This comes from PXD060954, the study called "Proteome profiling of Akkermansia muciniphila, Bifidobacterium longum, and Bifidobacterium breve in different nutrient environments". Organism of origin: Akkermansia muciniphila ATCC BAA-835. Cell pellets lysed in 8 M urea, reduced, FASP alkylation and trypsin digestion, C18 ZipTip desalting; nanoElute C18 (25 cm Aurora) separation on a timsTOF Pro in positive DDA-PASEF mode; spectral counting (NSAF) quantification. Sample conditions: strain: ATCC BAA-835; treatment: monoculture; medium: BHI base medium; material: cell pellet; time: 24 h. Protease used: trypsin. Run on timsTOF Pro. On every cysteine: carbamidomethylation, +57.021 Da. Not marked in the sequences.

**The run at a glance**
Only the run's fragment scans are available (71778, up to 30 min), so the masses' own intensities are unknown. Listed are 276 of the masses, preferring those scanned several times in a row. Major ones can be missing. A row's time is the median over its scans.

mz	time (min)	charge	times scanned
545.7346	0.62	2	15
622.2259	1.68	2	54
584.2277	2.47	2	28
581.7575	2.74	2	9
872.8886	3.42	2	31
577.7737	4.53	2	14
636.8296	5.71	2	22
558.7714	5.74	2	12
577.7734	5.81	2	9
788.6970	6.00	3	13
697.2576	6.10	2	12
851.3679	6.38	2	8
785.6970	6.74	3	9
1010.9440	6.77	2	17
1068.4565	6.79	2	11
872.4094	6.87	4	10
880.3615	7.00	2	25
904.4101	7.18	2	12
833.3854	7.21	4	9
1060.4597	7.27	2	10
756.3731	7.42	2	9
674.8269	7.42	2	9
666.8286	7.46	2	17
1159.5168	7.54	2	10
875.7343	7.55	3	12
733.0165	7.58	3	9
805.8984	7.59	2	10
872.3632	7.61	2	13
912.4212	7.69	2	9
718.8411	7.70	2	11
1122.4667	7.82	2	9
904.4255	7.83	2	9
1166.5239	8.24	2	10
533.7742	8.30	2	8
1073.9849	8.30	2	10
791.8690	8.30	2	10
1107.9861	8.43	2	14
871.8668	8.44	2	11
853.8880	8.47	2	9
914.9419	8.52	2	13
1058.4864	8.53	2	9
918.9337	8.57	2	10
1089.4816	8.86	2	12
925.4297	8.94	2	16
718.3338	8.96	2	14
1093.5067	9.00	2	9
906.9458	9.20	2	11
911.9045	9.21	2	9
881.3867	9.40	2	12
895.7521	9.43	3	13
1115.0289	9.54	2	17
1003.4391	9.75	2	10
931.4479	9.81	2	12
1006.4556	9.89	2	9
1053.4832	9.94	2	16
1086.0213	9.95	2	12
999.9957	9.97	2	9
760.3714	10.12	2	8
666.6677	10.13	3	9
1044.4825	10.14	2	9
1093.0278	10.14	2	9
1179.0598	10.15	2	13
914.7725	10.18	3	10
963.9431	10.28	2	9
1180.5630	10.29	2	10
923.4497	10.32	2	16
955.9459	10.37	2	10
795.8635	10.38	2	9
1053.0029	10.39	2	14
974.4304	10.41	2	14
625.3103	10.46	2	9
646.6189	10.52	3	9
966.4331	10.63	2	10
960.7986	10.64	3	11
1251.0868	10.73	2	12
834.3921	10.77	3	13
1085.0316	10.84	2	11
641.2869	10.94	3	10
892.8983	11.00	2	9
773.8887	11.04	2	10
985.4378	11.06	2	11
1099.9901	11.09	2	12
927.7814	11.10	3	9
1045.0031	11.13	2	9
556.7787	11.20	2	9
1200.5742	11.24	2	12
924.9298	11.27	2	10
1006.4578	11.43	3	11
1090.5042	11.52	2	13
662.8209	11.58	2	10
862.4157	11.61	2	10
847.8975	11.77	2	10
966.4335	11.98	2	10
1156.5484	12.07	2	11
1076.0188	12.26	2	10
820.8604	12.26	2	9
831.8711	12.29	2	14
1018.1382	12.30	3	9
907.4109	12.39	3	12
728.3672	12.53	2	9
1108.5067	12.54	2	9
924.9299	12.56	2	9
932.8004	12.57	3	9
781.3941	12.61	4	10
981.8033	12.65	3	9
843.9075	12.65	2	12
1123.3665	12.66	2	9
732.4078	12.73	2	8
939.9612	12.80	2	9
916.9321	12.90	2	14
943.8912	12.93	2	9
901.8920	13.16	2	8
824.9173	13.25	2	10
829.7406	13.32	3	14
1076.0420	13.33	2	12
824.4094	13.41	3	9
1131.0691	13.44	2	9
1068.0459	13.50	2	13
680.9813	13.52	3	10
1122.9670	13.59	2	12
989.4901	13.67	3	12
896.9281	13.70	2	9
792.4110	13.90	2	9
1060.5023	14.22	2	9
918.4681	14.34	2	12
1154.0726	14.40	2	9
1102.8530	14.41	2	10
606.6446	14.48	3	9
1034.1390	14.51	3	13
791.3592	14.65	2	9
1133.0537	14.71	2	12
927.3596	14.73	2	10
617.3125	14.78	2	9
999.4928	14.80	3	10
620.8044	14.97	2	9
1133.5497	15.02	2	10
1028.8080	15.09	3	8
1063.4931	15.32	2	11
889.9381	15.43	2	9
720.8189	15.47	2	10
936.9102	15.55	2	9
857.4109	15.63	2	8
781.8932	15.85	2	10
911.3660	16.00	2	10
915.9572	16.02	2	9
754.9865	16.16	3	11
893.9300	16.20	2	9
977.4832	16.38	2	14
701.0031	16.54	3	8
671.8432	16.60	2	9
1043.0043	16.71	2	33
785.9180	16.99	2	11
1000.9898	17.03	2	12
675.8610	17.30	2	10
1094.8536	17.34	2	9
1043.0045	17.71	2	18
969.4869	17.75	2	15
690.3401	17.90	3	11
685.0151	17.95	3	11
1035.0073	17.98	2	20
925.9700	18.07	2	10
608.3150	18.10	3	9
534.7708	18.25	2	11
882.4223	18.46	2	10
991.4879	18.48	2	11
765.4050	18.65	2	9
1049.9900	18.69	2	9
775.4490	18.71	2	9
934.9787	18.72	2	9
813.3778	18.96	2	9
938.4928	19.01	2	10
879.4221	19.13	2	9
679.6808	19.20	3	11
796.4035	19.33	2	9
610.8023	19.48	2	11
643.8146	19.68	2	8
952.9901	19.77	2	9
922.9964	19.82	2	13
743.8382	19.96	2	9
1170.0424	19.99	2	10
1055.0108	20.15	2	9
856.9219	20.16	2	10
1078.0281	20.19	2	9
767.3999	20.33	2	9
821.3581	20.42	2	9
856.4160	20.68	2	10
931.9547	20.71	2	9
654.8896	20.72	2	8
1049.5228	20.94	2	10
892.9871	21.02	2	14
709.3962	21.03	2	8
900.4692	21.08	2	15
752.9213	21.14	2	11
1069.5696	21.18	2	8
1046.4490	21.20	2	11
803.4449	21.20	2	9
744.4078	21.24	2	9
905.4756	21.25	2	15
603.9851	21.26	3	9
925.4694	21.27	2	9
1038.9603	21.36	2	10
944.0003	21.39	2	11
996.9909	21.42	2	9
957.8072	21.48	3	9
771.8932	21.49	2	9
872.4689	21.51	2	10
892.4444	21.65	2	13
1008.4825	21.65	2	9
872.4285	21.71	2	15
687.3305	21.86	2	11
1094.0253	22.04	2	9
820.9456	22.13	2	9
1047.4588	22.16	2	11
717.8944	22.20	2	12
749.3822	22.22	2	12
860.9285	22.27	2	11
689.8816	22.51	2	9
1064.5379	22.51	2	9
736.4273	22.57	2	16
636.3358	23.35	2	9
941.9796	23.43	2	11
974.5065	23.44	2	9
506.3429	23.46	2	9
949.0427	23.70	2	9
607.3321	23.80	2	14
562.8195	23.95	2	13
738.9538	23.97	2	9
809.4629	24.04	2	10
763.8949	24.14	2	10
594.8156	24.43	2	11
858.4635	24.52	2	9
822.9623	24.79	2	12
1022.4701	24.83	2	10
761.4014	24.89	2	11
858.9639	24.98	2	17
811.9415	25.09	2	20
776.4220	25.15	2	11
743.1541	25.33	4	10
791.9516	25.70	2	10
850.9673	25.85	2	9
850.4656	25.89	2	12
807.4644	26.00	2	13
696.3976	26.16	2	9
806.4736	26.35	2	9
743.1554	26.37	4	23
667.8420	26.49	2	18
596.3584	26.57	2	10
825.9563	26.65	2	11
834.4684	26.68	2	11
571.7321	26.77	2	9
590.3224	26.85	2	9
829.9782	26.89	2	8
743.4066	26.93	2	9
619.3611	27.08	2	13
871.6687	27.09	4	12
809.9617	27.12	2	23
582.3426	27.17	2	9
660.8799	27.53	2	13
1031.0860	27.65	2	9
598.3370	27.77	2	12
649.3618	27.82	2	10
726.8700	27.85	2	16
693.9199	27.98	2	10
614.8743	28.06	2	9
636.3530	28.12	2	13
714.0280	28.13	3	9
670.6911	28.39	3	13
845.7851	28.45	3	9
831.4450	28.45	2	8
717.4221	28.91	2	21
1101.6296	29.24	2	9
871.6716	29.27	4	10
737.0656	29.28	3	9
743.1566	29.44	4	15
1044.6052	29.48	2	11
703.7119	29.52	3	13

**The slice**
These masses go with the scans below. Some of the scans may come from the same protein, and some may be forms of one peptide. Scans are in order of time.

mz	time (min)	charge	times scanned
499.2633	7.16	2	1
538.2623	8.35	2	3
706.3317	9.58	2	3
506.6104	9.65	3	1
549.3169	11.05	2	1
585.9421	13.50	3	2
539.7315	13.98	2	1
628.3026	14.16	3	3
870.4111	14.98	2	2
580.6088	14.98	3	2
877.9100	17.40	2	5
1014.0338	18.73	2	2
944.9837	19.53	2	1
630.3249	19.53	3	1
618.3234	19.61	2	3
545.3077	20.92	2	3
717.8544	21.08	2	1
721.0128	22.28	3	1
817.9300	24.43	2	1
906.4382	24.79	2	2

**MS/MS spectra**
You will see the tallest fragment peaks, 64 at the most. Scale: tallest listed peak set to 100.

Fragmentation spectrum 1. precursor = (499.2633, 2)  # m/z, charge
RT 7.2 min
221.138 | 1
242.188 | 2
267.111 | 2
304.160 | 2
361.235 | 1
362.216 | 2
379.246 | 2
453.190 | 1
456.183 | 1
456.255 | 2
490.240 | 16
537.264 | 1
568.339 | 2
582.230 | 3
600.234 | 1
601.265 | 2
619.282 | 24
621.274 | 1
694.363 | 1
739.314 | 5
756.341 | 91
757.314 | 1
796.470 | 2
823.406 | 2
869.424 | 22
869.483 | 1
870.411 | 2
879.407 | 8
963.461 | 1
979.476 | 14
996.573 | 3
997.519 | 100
Peak identities: 997.519 -> prec, 756.341 -> y5, 619.282 -> y4, 869.424 -> y6, 490.240 -> y3, 739.314 -> y5-NH3, 582.230 -> int HEWE, 379.246 -> b3, 601.265 -> y4-H2O, 362.216 -> b3-NH3, 242.188 -> b2, 823.406 -> b6, 304.160 -> y2, 694.363 -> b5, 453.190 -> int HEW, 361.235 -> b3-H2O
Assignment: KIHEWER
Certainty: 0.99

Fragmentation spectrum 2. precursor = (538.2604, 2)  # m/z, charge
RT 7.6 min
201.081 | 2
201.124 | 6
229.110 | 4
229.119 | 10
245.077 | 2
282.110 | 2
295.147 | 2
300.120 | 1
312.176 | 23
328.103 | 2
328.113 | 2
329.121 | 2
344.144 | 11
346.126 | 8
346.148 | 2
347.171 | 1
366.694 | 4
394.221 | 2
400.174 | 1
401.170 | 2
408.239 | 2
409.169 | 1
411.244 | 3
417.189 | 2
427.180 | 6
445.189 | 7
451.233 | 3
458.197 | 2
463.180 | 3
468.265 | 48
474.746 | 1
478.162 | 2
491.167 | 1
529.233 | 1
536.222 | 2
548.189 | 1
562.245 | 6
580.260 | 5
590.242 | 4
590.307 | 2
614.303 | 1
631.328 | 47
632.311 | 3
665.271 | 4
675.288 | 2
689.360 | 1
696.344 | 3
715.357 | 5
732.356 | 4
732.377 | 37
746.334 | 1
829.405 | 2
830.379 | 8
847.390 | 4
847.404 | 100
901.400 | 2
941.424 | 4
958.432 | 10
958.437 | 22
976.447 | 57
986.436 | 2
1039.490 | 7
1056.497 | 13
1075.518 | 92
Peak identities: 847.404 -> y7, 1075.518 -> prec, 976.447 -> y8, 468.265 -> y4, 631.328 -> y5, 732.377 -> y6, 312.176 -> y2, 958.437 -> y8-H2O, 344.144 -> b3, 229.119 -> b2, 830.379 -> y7-NH3, 445.189 -> b4, 201.124 -> a2, 427.180 -> b4-H2O, 715.357 -> y6-NH3, 590.242 -> b5-H2O, 366.694 -> y6^2, 665.271 -> b6, 451.233 -> y4-NH3, 411.244 -> y3, 295.147 -> y2-NH3, 245.077 -> int ED, 394.221 -> y3-NH3, 901.400 -> b8, 614.303 -> y5-NH3, 746.334 -> b7-H2O
Assignment: VEDTYGVHR
Certainty: 0.99

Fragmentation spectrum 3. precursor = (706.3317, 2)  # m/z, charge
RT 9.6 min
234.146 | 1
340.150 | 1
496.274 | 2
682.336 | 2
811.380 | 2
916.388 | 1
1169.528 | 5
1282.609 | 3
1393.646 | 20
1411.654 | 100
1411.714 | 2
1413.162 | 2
Peak identities: 1411.654 -> prec, 1169.528 -> y10, 1282.609 -> y11, 811.380 -> y7, 496.274 -> y4, 682.336 -> y6, 916.388 -> b8, 234.146 -> y2, 340.150 -> b3-H2O
Assignment: ELDDKEADYVSK
Certainty: 0.90

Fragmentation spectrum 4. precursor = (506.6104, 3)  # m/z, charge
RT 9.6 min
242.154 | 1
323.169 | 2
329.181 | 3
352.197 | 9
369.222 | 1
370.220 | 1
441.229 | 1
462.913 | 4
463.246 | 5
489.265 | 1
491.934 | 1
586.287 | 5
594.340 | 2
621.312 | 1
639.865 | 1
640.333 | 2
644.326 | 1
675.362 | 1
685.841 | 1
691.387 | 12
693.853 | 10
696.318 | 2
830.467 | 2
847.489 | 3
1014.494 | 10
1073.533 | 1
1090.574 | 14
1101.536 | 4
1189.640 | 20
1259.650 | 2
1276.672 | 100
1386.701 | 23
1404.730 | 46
Peak identities: 1276.672 -> y11, 1404.730 -> y12, 1189.640 -> y10, 1090.574 -> y9, 691.387 -> y6, 352.197 -> y3-NH3, 847.489 -> y7, 329.181 -> b3, 1259.650 -> y11-NH3, 830.467 -> y7-NH3, 594.340 -> y5, 323.169 -> int PPQ, 369.222 -> y3
Assignment: IQSVNERPPQPPR
Certainty: 0.99

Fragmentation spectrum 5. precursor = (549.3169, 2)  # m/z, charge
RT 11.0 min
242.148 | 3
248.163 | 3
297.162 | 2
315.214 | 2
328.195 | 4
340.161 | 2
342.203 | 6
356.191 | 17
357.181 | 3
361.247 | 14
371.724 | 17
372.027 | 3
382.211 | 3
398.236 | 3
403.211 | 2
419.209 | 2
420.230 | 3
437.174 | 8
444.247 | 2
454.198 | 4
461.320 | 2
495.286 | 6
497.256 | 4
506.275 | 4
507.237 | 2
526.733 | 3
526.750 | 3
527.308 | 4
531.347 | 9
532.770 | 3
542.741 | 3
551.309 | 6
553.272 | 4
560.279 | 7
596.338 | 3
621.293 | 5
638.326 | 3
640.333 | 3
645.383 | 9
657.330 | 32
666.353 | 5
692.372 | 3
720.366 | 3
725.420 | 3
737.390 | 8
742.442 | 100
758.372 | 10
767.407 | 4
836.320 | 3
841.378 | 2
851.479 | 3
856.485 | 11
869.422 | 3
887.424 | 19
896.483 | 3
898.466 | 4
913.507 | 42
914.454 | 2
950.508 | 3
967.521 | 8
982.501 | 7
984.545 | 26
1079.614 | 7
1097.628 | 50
Peak identities: 742.442 -> y7, 1097.628 -> prec, 913.507 -> y9, 984.545 -> y10, 371.724 -> y7^2, 356.191 -> b4, 361.247 -> y3, 856.485 -> y8, 645.383 -> y6, 531.347 -> y5, 967.521 -> y10-NH3, 737.390 -> b8, 621.293 -> b7-NH3, 328.195 -> a4, 420.230 -> y8-NH3^2, 896.483 -> y9-NH3, 720.366 -> b8-NH3, 398.236 -> int NAVI, 242.148 -> b3, 248.163 -> y2, 725.420 -> y7-NH3, 596.338 -> int PNAVIT, 638.326 -> b7, 340.161 -> int AGNP
Assignment: IAGNPNAVITK
Certainty: 0.99

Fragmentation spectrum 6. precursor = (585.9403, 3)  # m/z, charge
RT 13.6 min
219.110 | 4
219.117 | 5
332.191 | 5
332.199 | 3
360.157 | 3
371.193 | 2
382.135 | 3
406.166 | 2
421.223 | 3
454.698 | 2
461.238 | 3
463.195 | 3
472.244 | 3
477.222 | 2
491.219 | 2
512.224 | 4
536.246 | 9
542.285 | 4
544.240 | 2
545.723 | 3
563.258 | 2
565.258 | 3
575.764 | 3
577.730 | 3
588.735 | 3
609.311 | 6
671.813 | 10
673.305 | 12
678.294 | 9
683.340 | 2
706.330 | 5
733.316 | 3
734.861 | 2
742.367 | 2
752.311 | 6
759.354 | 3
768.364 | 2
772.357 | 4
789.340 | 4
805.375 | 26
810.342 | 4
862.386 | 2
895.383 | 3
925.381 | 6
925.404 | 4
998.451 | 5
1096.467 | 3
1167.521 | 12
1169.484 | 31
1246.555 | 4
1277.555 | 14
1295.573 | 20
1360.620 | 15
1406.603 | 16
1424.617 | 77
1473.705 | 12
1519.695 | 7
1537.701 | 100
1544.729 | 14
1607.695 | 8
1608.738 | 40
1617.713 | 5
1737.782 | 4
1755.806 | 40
Peak identities: 1537.701 -> y12, 1424.617 -> y11, 1755.806 -> prec, 1608.738 -> y13, 1295.573 -> y10, 1406.603 -> y11-H2O, 1360.620 -> y11-CH4SO, 1277.555 -> y10-H2O, 1544.729 -> y13-CH4SO, 673.305 -> y5, 1167.521 -> y9, 1473.705 -> y12-CH4SO, 536.246 -> y4, 1519.695 -> y12-H2O, 609.311 -> y5-CH4SO, 219.110 -> b2, 925.404 -> y7, 332.199 -> b3, 733.316 -> b12-NH3^2, 461.238 -> b4, 463.195 -> y7^2, 421.223 -> y3, 371.193 -> int IEQ
Assignment: FAIEQEIHDHDM[Oxidation]VR
Certainty: 0.99

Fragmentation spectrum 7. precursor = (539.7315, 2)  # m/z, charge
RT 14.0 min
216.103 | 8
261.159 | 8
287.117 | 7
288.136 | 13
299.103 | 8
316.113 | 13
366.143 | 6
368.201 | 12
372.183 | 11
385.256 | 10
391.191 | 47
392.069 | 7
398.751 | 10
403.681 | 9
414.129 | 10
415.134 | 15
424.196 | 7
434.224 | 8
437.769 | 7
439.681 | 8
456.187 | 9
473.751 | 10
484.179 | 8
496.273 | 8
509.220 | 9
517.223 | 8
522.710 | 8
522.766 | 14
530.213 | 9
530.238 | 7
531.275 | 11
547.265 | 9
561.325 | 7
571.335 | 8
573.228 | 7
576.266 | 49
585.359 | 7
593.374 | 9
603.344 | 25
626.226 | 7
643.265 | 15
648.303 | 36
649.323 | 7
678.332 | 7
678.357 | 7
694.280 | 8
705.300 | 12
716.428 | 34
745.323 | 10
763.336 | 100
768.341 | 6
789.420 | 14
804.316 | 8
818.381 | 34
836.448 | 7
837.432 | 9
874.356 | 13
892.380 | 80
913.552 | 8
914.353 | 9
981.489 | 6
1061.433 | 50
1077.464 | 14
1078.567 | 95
Peak identities: 763.336 -> y6, 892.380 -> y7, 391.191 -> y3, 648.303 -> y5, 874.356 -> y7-H2O, 316.113 -> int EDA, 288.136 -> a2, 745.323 -> y6-H2O, 484.179 -> b4-H2O
Assignment: WEDAWSER
Certainty: 0.99

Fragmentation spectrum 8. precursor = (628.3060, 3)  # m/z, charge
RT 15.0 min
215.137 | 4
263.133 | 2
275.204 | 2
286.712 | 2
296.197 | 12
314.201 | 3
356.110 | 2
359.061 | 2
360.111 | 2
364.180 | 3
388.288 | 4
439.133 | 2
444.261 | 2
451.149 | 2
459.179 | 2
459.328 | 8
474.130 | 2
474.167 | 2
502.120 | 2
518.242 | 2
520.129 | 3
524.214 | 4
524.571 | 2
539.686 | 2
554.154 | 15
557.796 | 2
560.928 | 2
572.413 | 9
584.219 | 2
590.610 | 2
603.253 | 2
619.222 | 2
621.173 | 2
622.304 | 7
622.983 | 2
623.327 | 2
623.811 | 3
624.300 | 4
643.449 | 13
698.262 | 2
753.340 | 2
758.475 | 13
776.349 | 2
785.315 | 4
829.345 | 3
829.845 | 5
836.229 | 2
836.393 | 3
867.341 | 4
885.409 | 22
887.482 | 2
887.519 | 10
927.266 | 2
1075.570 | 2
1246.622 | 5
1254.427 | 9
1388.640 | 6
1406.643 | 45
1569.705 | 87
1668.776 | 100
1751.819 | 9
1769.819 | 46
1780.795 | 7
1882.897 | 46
Peak identities: 1668.776 -> y14, 1569.705 -> y13, 1769.819 -> y15, 1882.897 -> prec, 1406.643 -> y12, 885.409 -> y15^2, 554.154 -> int YCDD, 643.449 -> y6, 758.475 -> y7, 296.197 -> b3-H2O, 887.519 -> y8, 572.413 -> y5, 1751.819 -> y15-H2O, 459.328 -> y4, 622.304 -> prec-H2O^3, 1388.640 -> y12-H2O, 1246.622 -> y11, 524.214 -> int TVYC, 388.288 -> y3, 215.137 -> b2, 867.341 -> b7, 520.129 -> int CDDE, 623.811 -> y11^2, 590.610 -> y15^3, 444.261 -> y8^2, 275.204 -> y2, 286.712 -> y5^2, 776.349 -> y13-H2O^2
Assignment: ITVYCDDEEDALALKK
Certainty: 0.99

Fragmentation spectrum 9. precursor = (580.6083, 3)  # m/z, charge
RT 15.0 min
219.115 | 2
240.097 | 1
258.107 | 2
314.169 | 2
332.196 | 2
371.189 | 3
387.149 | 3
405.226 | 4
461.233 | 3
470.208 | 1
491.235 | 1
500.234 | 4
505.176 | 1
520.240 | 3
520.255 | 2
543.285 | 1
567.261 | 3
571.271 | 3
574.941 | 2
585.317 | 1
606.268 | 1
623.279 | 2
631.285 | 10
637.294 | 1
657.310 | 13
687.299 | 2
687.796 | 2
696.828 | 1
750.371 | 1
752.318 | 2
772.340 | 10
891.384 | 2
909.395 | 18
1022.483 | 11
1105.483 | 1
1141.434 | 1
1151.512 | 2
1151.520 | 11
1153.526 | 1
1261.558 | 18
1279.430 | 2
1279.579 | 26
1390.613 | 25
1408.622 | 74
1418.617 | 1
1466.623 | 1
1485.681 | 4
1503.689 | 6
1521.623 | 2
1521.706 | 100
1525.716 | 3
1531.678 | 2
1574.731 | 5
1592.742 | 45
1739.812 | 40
Relative to scan 6, the neutral mass is about 16.00 Da lighter. Recurring here: scan 6's b2, b3 and b4. Moved by the same mass: that scan's y3 to 405.226, y4 to 520.255, y5 to 657.310, y7 to 909.395, y9 to 1151.520.
Peak identities: 1521.706 -> y12, 1408.622 -> y11, 1592.742 -> y13, 1739.812 -> prec, 1279.579 -> y10, 1390.613 -> y11-H2O, 909.395 -> y7, 1261.558 -> y10-H2O, 657.310 -> y5, 1151.520 -> y9, 1022.483 -> y8, 772.340 -> y6, 631.285 -> y10-H2O^2, 1503.689 -> y12-H2O, 1574.731 -> y13-H2O, 500.234 -> int IEQE, 405.226 -> y3, 371.189 -> int IEQ, 387.149 -> int EQE, 461.233 -> b4, 567.261 -> y9-H2O^2, 332.196 -> b3, 520.255 -> y4, 314.169 -> int AIE, 891.384 -> y7-H2O, 219.115 -> b2, 258.107 -> int EQ, 240.097 -> int EQ-H2O, 505.176 -> int HDHD, 1466.623 -> b12
Assignment: FAIEQEIHDHDMVR
Certainty: 0.99

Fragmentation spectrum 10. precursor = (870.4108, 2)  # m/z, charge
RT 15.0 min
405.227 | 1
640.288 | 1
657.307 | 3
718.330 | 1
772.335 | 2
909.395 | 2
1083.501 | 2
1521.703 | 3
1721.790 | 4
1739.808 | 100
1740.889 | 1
Same neutral mass as scan 9, in a different charge state and at about the same time. The peaks in common include scan 9's y3, y5, y6, y7 and y12.
Peak identities: 1739.808 -> prec, 1521.703 -> y12, 657.307 -> y5, 772.335 -> y6, 909.395 -> y7, 1083.501 -> b9, 718.330 -> b6, 405.227 -> y3, 640.288 -> y10^2
Assignment: FAIEQEIHDHDMVR
Certainty: 0.90

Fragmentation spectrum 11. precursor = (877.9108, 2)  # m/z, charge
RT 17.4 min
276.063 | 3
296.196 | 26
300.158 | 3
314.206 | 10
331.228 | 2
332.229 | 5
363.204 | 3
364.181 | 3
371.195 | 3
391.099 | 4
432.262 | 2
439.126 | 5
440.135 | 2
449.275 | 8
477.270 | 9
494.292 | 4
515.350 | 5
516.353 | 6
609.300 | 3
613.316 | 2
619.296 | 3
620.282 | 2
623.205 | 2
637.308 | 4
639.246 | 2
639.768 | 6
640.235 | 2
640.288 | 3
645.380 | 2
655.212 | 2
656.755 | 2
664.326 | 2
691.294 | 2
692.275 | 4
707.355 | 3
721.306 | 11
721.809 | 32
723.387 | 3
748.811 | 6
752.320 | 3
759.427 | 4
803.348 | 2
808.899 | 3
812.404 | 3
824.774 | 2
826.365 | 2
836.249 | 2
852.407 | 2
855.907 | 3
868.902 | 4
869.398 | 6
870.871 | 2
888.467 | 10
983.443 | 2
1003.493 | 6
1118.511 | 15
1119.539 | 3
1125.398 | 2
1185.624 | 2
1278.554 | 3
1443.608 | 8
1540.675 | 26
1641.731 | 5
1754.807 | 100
Relative to scan 8, the neutral mass is about 128.09 Da lighter. Moved by the same mass: scan 8's y6 to 515.350 (y5 here), y8 to 759.427 (y7 here), y11 to 1118.511 (y10 here), y12 to 1278.554 (y11 here), y14 to 1540.675 (y13 here).
Peak identities: 1754.807 -> prec, 1540.675 -> y13, 296.196 -> b3-H2O, 1118.511 -> y10, 721.306 -> y12^2, 888.467 -> y8, 314.206 -> b3, 477.270 -> b4, 449.275 -> a4, 869.398 -> prec-NH3^2, 1003.493 -> y9, 639.768 -> y11^2, 1641.731 -> y14, 515.350 -> y5, 439.126 -> int YCD, 868.902 -> prec-H2O^2, 759.427 -> y7, 637.308 -> b5, 1278.554 -> y11, 619.296 -> b5-H2O, 752.320 -> b6, 609.300 -> a5, 331.228 -> y3
Assignment: ITVYCDDEEDALALK
Certainty: 0.99

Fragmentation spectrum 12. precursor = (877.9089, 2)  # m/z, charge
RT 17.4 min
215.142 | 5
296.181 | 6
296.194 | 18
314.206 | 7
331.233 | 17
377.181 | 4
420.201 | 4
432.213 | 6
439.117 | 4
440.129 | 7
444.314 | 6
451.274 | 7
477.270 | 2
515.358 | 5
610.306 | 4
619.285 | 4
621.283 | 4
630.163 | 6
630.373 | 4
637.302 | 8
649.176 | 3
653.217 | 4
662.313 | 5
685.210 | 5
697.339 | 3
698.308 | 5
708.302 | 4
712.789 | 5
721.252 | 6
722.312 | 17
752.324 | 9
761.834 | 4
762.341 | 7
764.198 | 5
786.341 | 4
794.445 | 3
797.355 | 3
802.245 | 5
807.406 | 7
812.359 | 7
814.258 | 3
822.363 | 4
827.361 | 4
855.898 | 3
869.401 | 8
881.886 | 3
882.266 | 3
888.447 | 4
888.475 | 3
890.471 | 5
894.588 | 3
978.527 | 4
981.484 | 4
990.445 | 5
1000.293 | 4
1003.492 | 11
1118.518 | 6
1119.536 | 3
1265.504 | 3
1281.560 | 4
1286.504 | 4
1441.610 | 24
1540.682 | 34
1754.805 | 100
Same precursor as scan 11 and at about the same time. The peaks in common include that scan's b5, b6, y3, y5, y8, y9, y10 and y13.
Peak identities: 1754.805 -> prec, 1540.682 -> y13, 1441.610 -> y12, 296.194 -> b3-H2O, 331.233 -> y3, 1003.492 -> y9, 752.324 -> b6, 637.302 -> b5, 869.401 -> prec-NH3^2, 812.359 -> y14-H2O^2, 314.206 -> b3, 762.341 -> y13-NH3^2, 444.314 -> y4, 1118.518 -> y10, 515.358 -> y5, 712.789 -> y12-NH3^2, 215.142 -> b2, 761.834 -> y13-H2O^2, 619.285 -> b5-H2O, 630.373 -> y6, 888.475 -> y8, 477.270 -> b4
Assignment: ITVYCDDEEDALALK
Certainty: 0.99

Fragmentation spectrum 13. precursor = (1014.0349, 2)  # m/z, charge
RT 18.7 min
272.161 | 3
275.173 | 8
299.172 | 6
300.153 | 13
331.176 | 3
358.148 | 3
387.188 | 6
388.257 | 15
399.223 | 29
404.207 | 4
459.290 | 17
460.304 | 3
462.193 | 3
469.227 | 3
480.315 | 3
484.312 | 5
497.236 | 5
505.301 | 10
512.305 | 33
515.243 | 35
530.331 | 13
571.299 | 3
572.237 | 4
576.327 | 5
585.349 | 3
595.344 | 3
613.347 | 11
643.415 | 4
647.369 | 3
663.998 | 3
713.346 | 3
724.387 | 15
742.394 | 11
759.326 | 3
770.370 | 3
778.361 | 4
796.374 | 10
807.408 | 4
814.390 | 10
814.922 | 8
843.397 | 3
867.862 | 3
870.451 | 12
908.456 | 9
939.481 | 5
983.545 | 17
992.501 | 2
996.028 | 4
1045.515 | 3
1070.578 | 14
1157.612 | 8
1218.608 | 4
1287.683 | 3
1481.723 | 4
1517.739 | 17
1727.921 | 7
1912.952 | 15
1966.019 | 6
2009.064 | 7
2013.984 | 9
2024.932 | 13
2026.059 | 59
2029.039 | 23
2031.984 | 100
Peak identities: 512.305 -> b5, 399.223 -> b4, 459.290 -> y4, 983.545 -> y9, 388.257 -> y3, 724.387 -> b7-H2O, 1070.578 -> y10, 300.153 -> b3, 530.331 -> y5, 870.451 -> b8, 742.394 -> b7, 613.347 -> b6, 814.922 -> y15^2, 275.173 -> y2, 1157.612 -> y11, 1727.921 -> y16, 299.172 -> int NLA, 939.481 -> b9-H2O, 484.312 -> a5, 643.415 -> y6, 595.344 -> b6-H2O, 272.161 -> a3
Assignment: DALVITEQSSPENLAALQK
Certainty: 0.99

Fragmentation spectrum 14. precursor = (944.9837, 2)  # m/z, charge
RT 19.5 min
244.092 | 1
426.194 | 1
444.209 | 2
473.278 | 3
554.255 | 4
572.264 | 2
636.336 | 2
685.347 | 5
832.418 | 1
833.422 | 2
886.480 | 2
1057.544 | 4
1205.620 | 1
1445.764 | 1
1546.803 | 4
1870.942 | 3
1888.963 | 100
Peak identities: 1888.963 -> prec, 685.347 -> b7, 554.255 -> b6-H2O, 1546.803 -> y13, 1057.544 -> y9, 473.278 -> y4, 636.336 -> y5, 572.264 -> b6, 444.209 -> b5, 886.480 -> y7, 832.418 -> b8, 426.194 -> b5-H2O, 1445.764 -> y12, 244.092 -> b3
Assignment: DGAVTQIFGNHLYIQGR
Certainty: 0.99

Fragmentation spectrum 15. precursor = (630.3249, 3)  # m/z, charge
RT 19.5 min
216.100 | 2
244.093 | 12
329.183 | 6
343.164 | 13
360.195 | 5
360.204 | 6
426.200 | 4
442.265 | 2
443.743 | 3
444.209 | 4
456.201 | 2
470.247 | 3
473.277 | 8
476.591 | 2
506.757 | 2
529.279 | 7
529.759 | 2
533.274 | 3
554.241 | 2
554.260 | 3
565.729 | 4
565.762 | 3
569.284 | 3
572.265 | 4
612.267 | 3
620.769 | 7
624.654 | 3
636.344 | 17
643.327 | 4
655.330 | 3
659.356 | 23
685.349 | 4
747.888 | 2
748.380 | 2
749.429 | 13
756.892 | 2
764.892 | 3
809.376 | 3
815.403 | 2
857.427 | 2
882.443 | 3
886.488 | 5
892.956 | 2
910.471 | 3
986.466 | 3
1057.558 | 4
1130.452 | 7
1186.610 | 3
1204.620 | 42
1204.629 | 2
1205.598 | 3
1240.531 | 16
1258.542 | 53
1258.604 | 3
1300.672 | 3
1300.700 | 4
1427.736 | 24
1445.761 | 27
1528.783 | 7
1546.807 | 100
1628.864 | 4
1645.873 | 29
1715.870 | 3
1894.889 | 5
The same neutral mass as scan 14, at another charge and at about the same time. Recurring here: scan 14's b6, b7, y4, y5, y7, y9, y12 and y13.
Peak identities: 1546.807 -> y13, 1204.620 -> y10, 1645.873 -> y14, 1445.761 -> y12, 659.356 -> y11^2, 636.344 -> y5, 343.164 -> b4, 749.429 -> y6, 244.093 -> b3, 473.277 -> y4, 1528.783 -> y13-H2O, 529.279 -> y9^2, 329.183 -> int VTQ, 360.195 -> y3, 886.488 -> y7, 1628.864 -> y14-NH3, 444.209 -> b5, 426.200 -> b5-H2O, 572.265 -> b6, 685.349 -> b7, 1057.558 -> y9, 443.743 -> y7^2, 986.466 -> b10-NH3, 1300.672 -> y11-NH3, 554.260 -> b6-H2O, 624.654 -> prec-NH3^3, 456.201 -> int FGNH, 216.100 -> a3, 442.265 -> int VTQI
Assignment: DGAVTQIFGNHLYIQGR
Certainty: 0.99

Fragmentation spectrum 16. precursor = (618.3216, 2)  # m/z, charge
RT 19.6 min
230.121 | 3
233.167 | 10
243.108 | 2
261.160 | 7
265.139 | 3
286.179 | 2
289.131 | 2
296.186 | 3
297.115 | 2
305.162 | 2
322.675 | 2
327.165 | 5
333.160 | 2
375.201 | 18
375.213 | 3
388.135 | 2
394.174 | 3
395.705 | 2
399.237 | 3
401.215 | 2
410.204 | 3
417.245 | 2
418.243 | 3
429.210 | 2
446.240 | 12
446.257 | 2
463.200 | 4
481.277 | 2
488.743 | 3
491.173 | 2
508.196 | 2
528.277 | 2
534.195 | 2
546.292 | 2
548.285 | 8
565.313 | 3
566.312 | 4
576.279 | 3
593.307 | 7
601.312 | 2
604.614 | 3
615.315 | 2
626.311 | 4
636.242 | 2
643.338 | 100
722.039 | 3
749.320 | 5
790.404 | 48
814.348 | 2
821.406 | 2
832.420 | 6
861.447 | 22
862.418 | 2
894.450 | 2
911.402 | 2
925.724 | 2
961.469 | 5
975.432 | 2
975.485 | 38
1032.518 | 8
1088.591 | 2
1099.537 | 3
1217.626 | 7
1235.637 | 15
Peak identities: 643.338 -> y5, 790.404 -> y6, 975.485 -> y8, 861.447 -> y7, 375.201 -> b3, 1235.637 -> prec, 446.240 -> b4, 233.167 -> a2, 593.307 -> b5, 261.160 -> b2, 626.311 -> y5-NH3, 418.243 -> a4, 565.313 -> a5, 576.279 -> b5-NH3, 399.237 -> y3-H2O, 395.705 -> y6^2, 1088.591 -> y9, 528.277 -> y4-H2O, 417.245 -> y3, 429.210 -> b4-NH3, 546.292 -> y4
Assignment: FLNAFPEEIR
Certainty: 0.99

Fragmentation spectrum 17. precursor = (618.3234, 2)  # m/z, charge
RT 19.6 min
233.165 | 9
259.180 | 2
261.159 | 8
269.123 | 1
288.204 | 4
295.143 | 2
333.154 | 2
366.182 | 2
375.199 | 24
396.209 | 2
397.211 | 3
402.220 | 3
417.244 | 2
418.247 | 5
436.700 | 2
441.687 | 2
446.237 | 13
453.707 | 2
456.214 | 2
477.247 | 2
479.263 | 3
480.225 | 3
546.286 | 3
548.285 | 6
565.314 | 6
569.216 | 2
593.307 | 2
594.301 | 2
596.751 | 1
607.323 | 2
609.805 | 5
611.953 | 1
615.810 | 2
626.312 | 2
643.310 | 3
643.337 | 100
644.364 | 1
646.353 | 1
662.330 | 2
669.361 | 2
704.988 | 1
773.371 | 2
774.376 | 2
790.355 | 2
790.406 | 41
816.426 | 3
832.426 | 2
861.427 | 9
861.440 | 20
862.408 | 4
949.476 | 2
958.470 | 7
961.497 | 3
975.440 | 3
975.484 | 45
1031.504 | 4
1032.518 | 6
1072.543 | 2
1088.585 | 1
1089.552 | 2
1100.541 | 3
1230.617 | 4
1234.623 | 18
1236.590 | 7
The same precursor as scan 16 and at about the same time. Shared peaks include scan 16's b4, b5, y3, y4, y5, y6, y7 and y8.
Peak identities: 643.337 -> y5, 975.484 -> y8, 790.406 -> y6, 375.199 -> b3, 861.440 -> y7, 446.237 -> b4, 233.165 -> a2, 261.159 -> b2, 565.314 -> a5, 609.805 -> prec-NH3^2, 288.204 -> y2, 546.286 -> y4, 774.376 -> y6-NH3 13C, 773.371 -> y6-NH3, 626.312 -> y5-NH3, 417.244 -> y3, 333.154 -> int NAF, 593.307 -> b5
Assignment: FLNAFPEEIR
Certainty: 0.99

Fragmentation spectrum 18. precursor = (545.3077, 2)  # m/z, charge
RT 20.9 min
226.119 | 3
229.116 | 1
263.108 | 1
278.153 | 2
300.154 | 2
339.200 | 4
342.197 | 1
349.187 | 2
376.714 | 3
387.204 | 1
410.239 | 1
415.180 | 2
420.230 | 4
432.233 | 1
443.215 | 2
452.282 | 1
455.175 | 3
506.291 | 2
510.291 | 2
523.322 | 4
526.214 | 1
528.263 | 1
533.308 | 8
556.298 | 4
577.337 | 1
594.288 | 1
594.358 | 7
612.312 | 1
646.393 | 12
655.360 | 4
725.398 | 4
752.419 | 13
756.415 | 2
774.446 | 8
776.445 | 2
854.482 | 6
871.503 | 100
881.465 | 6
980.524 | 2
Peak identities: 871.503 -> y8, 646.393 -> y6, 533.308 -> y5, 774.446 -> y7, 594.358 -> int PQIIAA, 854.482 -> y8-NH3, 339.200 -> int PQI, 420.230 -> y4, 523.322 -> int PQIIA, 226.119 -> int PQ, 349.187 -> y3, 278.153 -> y2, 387.204 -> int IAAM, 452.282 -> int PQII
Assignment: AFPQIIAAMK
Certainty: 0.99
Probable second peptide in the scan: EDIDAIVEPVLMHR/3 at m/z 546.28, with 443.215 -> y3, 556.298 -> y4, 752.419 -> y6, 881.465 -> y7, 980.524 -> y8

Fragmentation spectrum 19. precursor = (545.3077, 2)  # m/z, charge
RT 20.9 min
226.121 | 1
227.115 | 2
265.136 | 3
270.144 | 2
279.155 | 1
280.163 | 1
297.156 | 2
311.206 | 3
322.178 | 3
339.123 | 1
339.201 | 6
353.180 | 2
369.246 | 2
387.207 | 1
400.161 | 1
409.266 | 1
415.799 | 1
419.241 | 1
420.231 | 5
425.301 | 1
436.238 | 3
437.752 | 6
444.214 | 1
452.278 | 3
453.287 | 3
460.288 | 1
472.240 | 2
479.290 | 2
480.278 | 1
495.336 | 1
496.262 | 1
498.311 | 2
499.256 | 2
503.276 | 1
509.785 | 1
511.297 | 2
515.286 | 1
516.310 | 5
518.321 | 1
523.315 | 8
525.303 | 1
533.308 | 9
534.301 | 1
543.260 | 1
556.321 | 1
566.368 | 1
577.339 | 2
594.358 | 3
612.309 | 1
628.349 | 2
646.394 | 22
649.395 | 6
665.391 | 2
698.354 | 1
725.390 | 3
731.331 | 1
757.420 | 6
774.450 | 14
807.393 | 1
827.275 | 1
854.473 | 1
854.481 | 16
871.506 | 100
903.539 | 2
Same precursor as scan 18 and at about the same time. Recurring here: that scan's y4, y5, y6, y7 and y8.
Peak identities: 871.506 -> y8, 646.394 -> y6, 854.481 -> y8-NH3, 774.450 -> y7, 533.308 -> y5, 339.201 -> int PQI, 757.420 -> y7-NH3, 420.231 -> y4, 594.358 -> int PQIIAA, 369.246 -> int IIAA, 387.207 -> int IAAM, 509.785 -> y9^2
Assignment: AFPQIIAAMK
Certainty: 0.99

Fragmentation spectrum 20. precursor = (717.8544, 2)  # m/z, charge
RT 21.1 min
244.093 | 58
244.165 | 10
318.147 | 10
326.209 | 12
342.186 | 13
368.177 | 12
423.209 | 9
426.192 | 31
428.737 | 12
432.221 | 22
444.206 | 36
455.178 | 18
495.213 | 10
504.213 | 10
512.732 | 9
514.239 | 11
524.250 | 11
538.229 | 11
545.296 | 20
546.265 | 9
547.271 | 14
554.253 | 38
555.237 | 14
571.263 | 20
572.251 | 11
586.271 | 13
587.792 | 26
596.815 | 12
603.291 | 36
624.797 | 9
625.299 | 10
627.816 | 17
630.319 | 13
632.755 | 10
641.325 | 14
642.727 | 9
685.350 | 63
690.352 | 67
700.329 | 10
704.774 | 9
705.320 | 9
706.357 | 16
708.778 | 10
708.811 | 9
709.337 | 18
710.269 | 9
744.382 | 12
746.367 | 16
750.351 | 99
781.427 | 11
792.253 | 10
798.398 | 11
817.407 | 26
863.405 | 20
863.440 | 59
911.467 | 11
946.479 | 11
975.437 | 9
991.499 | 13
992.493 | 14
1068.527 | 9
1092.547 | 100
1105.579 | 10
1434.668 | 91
Compared with scan 14, this peptide measures about 454.26 Da lighter. Recurring here: scan 14's b3, b5 and b7. Moved by the same mass: that scan's y7 to 432.221 (y3 here), y9 to 603.291 (y5 here), y12 to 991.499 (y8 here), y13 to 1092.547 (y9 here).
Peak identities: 1092.547 -> y9, 750.351 -> y6, 685.350 -> b7, 863.440 -> y7, 244.093 -> b3, 554.253 -> b6-H2O, 444.206 -> b5, 603.291 -> y5, 426.192 -> b5-H2O, 587.792 -> y10-NH3^2, 432.221 -> y3, 709.337 -> prec-NH3^2, 555.237 -> b6-NH3, 991.499 -> y8, 586.271 -> y5-NH3, 546.265 -> y4
Assignment: DGAVTQIFGNHLY
Certainty: 0.99

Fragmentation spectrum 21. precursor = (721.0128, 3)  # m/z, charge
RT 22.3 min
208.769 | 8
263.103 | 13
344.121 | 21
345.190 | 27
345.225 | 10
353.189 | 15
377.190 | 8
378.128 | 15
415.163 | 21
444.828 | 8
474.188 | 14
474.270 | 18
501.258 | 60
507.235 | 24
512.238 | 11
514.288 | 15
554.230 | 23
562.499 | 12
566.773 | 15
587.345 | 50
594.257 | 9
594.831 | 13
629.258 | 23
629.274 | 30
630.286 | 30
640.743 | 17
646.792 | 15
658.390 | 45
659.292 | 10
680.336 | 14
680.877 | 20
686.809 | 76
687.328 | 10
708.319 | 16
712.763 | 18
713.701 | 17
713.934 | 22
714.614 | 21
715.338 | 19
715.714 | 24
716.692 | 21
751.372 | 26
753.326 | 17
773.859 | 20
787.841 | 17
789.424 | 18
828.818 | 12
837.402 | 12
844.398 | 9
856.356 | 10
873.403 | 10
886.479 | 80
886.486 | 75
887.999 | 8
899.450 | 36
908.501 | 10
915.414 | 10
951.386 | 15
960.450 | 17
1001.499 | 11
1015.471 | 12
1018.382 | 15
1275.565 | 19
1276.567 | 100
Peak identities: 886.479 -> y8, 686.809 -> b13^2, 501.258 -> y9^2, 587.345 -> y5, 658.390 -> y6, 629.274 -> b12-H2O^2, 751.372 -> b8, 507.235 -> b10^2, 415.163 -> int DPMA, 715.338 -> prec-NH3^3, 1275.565 -> b12, 474.270 -> y4, 789.424 -> y7, 787.841 -> b15^2, 960.450 -> y17^2, 353.189 -> b4-H2O, 378.128 -> int DFD, 680.336 -> b7, 263.103 -> int FD, 1015.471 -> y19-H2O^2, 1001.499 -> y9, 345.225 -> y3, 844.398 -> b16^2
Assignment: LGAEHATAFDFDPMAIEVAR
Certainty: 0.99

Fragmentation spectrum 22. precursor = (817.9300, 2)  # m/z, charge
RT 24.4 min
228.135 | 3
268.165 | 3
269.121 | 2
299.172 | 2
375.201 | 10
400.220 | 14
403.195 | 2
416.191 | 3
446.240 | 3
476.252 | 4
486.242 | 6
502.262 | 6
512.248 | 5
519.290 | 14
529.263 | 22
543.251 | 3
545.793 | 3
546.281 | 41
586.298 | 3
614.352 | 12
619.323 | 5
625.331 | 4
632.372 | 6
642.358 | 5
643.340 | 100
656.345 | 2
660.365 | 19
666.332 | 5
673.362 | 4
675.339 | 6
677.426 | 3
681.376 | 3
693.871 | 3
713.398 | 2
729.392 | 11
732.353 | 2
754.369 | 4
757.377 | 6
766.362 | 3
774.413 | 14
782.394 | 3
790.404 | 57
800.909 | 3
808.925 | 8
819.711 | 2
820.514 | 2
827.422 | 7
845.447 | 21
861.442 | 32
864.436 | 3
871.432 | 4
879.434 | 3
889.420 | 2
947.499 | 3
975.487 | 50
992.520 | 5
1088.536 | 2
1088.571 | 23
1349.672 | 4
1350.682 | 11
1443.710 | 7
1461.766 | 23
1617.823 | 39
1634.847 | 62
Against scan 17, the neutral mass is about 399.21 Da heavier. Shared peaks include that scan's y4, y5, y6, y7 and y8. Moved by the same mass: scan 17's b2 to 660.365 (b6 here), b3 to 774.413 (b7 here), b4 to 845.447 (b8 here), b5 to 992.520 (b9 here).
Peak identities: 643.340 -> y5, 1634.847 -> prec, 790.404 -> y6, 975.487 -> y8, 546.281 -> y4, 861.442 -> y7, 1088.571 -> y9, 529.263 -> y4-NH3, 845.447 -> b8, 660.365 -> b6, 774.413 -> b7, 400.220 -> b4, 375.201 -> int LNF, 808.925 -> prec-H2O^2, 1443.710 -> b13-NH3, 632.372 -> a6, 675.339 -> y11^2, 757.377 -> b7-NH3, 666.332 -> y11-H2O^2, 642.358 -> b6-H2O, 992.520 -> b9, 625.331 -> y5-H2O, 1349.672 -> y11, 228.135 -> int LN, 268.165 -> b3-H2O, 446.240 -> int FLNA, 299.172 -> int LNA
Assignment: ATLNFLNAFPEEIR
Certainty: 0.99

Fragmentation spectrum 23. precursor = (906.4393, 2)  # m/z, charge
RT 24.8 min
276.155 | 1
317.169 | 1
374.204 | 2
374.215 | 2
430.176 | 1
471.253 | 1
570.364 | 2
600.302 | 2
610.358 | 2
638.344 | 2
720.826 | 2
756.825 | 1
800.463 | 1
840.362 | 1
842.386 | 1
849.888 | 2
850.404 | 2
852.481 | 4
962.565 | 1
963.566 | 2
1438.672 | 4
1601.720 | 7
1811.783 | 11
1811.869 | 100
Peak identities: 1811.869 -> prec, 1601.720 -> y13, 1438.672 -> y12, 374.204 -> b3, 600.302 -> b5, 849.888 -> y14^2, 471.253 -> b4, 276.155 -> y2
Assignment: LPYPEFMESITDLEK
Certainty: 0.90

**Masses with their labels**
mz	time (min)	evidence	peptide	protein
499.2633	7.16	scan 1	KIHEWER	Non-specific serine/threonine protein kinase (B2UMN1)
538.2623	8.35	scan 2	VEDTYGVHR	Non-specific serine/threonine protein kinase (B2UMN1)
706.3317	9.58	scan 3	ELDDKEADYVSK	Non-specific serine/threonine protein kinase (B2UMN1)
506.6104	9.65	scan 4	IQSVNERPPQPPR	Non-specific serine/threonine protein kinase (B2UMN1)
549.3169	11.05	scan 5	IAGNPNAVITK	Ribosomal L11 methyltransferase (B2ULZ5)
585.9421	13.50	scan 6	FAIEQEIHDHDM[Oxidation]VR	Non-specific serine/threonine protein kinase (B2UMN1)
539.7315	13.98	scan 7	WEDAWSER	Ribosomal L11 methyltransferase (B2ULZ5)
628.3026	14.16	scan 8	ITVYCDDEEDALALKK	Ribosomal L11 methyltransferase (B2ULZ5)
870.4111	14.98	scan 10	FAIEQEIHDHDMVR	Non-specific serine/threonine protein kinase (B2UMN1)
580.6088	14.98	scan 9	FAIEQEIHDHDMVR	Non-specific serine/threonine protein kinase (B2UMN1)
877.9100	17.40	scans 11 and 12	ITVYCDDEEDALALK	Ribosomal L11 methyltransferase (B2ULZ5)
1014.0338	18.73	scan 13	DALVITEQSSPENLAALQK	Ribosomal L11 methyltransferase (B2ULZ5)
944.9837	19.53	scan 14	DGAVTQIFGNHLYIQGR	Non-specific serine/threonine protein kinase (B2UMN1)
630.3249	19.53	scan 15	DGAVTQIFGNHLYIQGR	Non-specific serine/threonine protein kinase (B2UMN1)
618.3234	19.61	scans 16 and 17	FLNAFPEEIR	Non-specific serine/threonine protein kinase (B2UMN1)
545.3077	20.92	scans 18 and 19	AFPQIIAAMK	Ribosomal L11 methyltransferase (B2ULZ5)
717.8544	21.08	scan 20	DGAVTQIFGNHLY	Non-specific serine/threonine protein kinase (B2UMN1)
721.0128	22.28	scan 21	LGAEHATAFDFDPMAIEVAR	Ribosomal L11 methyltransferase (B2ULZ5)
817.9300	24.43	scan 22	ATLNFLNAFPEEIR	Non-specific serine/threonine protein kinase (B2UMN1)
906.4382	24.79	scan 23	LPYPEFMESITDLEK	Non-specific serine/threonine protein kinase (B2UMN1)

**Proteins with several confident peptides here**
- Scans 1, 2, 3, 4, 6, 9, 10, 14, 15, 16, 17, 20, 22 and 23: 10 peptides of Non-specific serine/threonine protein kinase (Amuc_1769, B2UMN1). These scans cover residues 10-23, 32-57, 120-131, 139-152, 191-205, 209-215 and 226-238 of its 1171 residues.
- Scans 5, 7, 8, 11, 12, 13, 18, 19 and 21: 7 peptides of Ribosomal L11 methyltransferase (Amuc_1619, B2ULZ5). These scans cover residues 13-31, 40-55, 85-103, 165-184 and 230-239 of its 286 residues.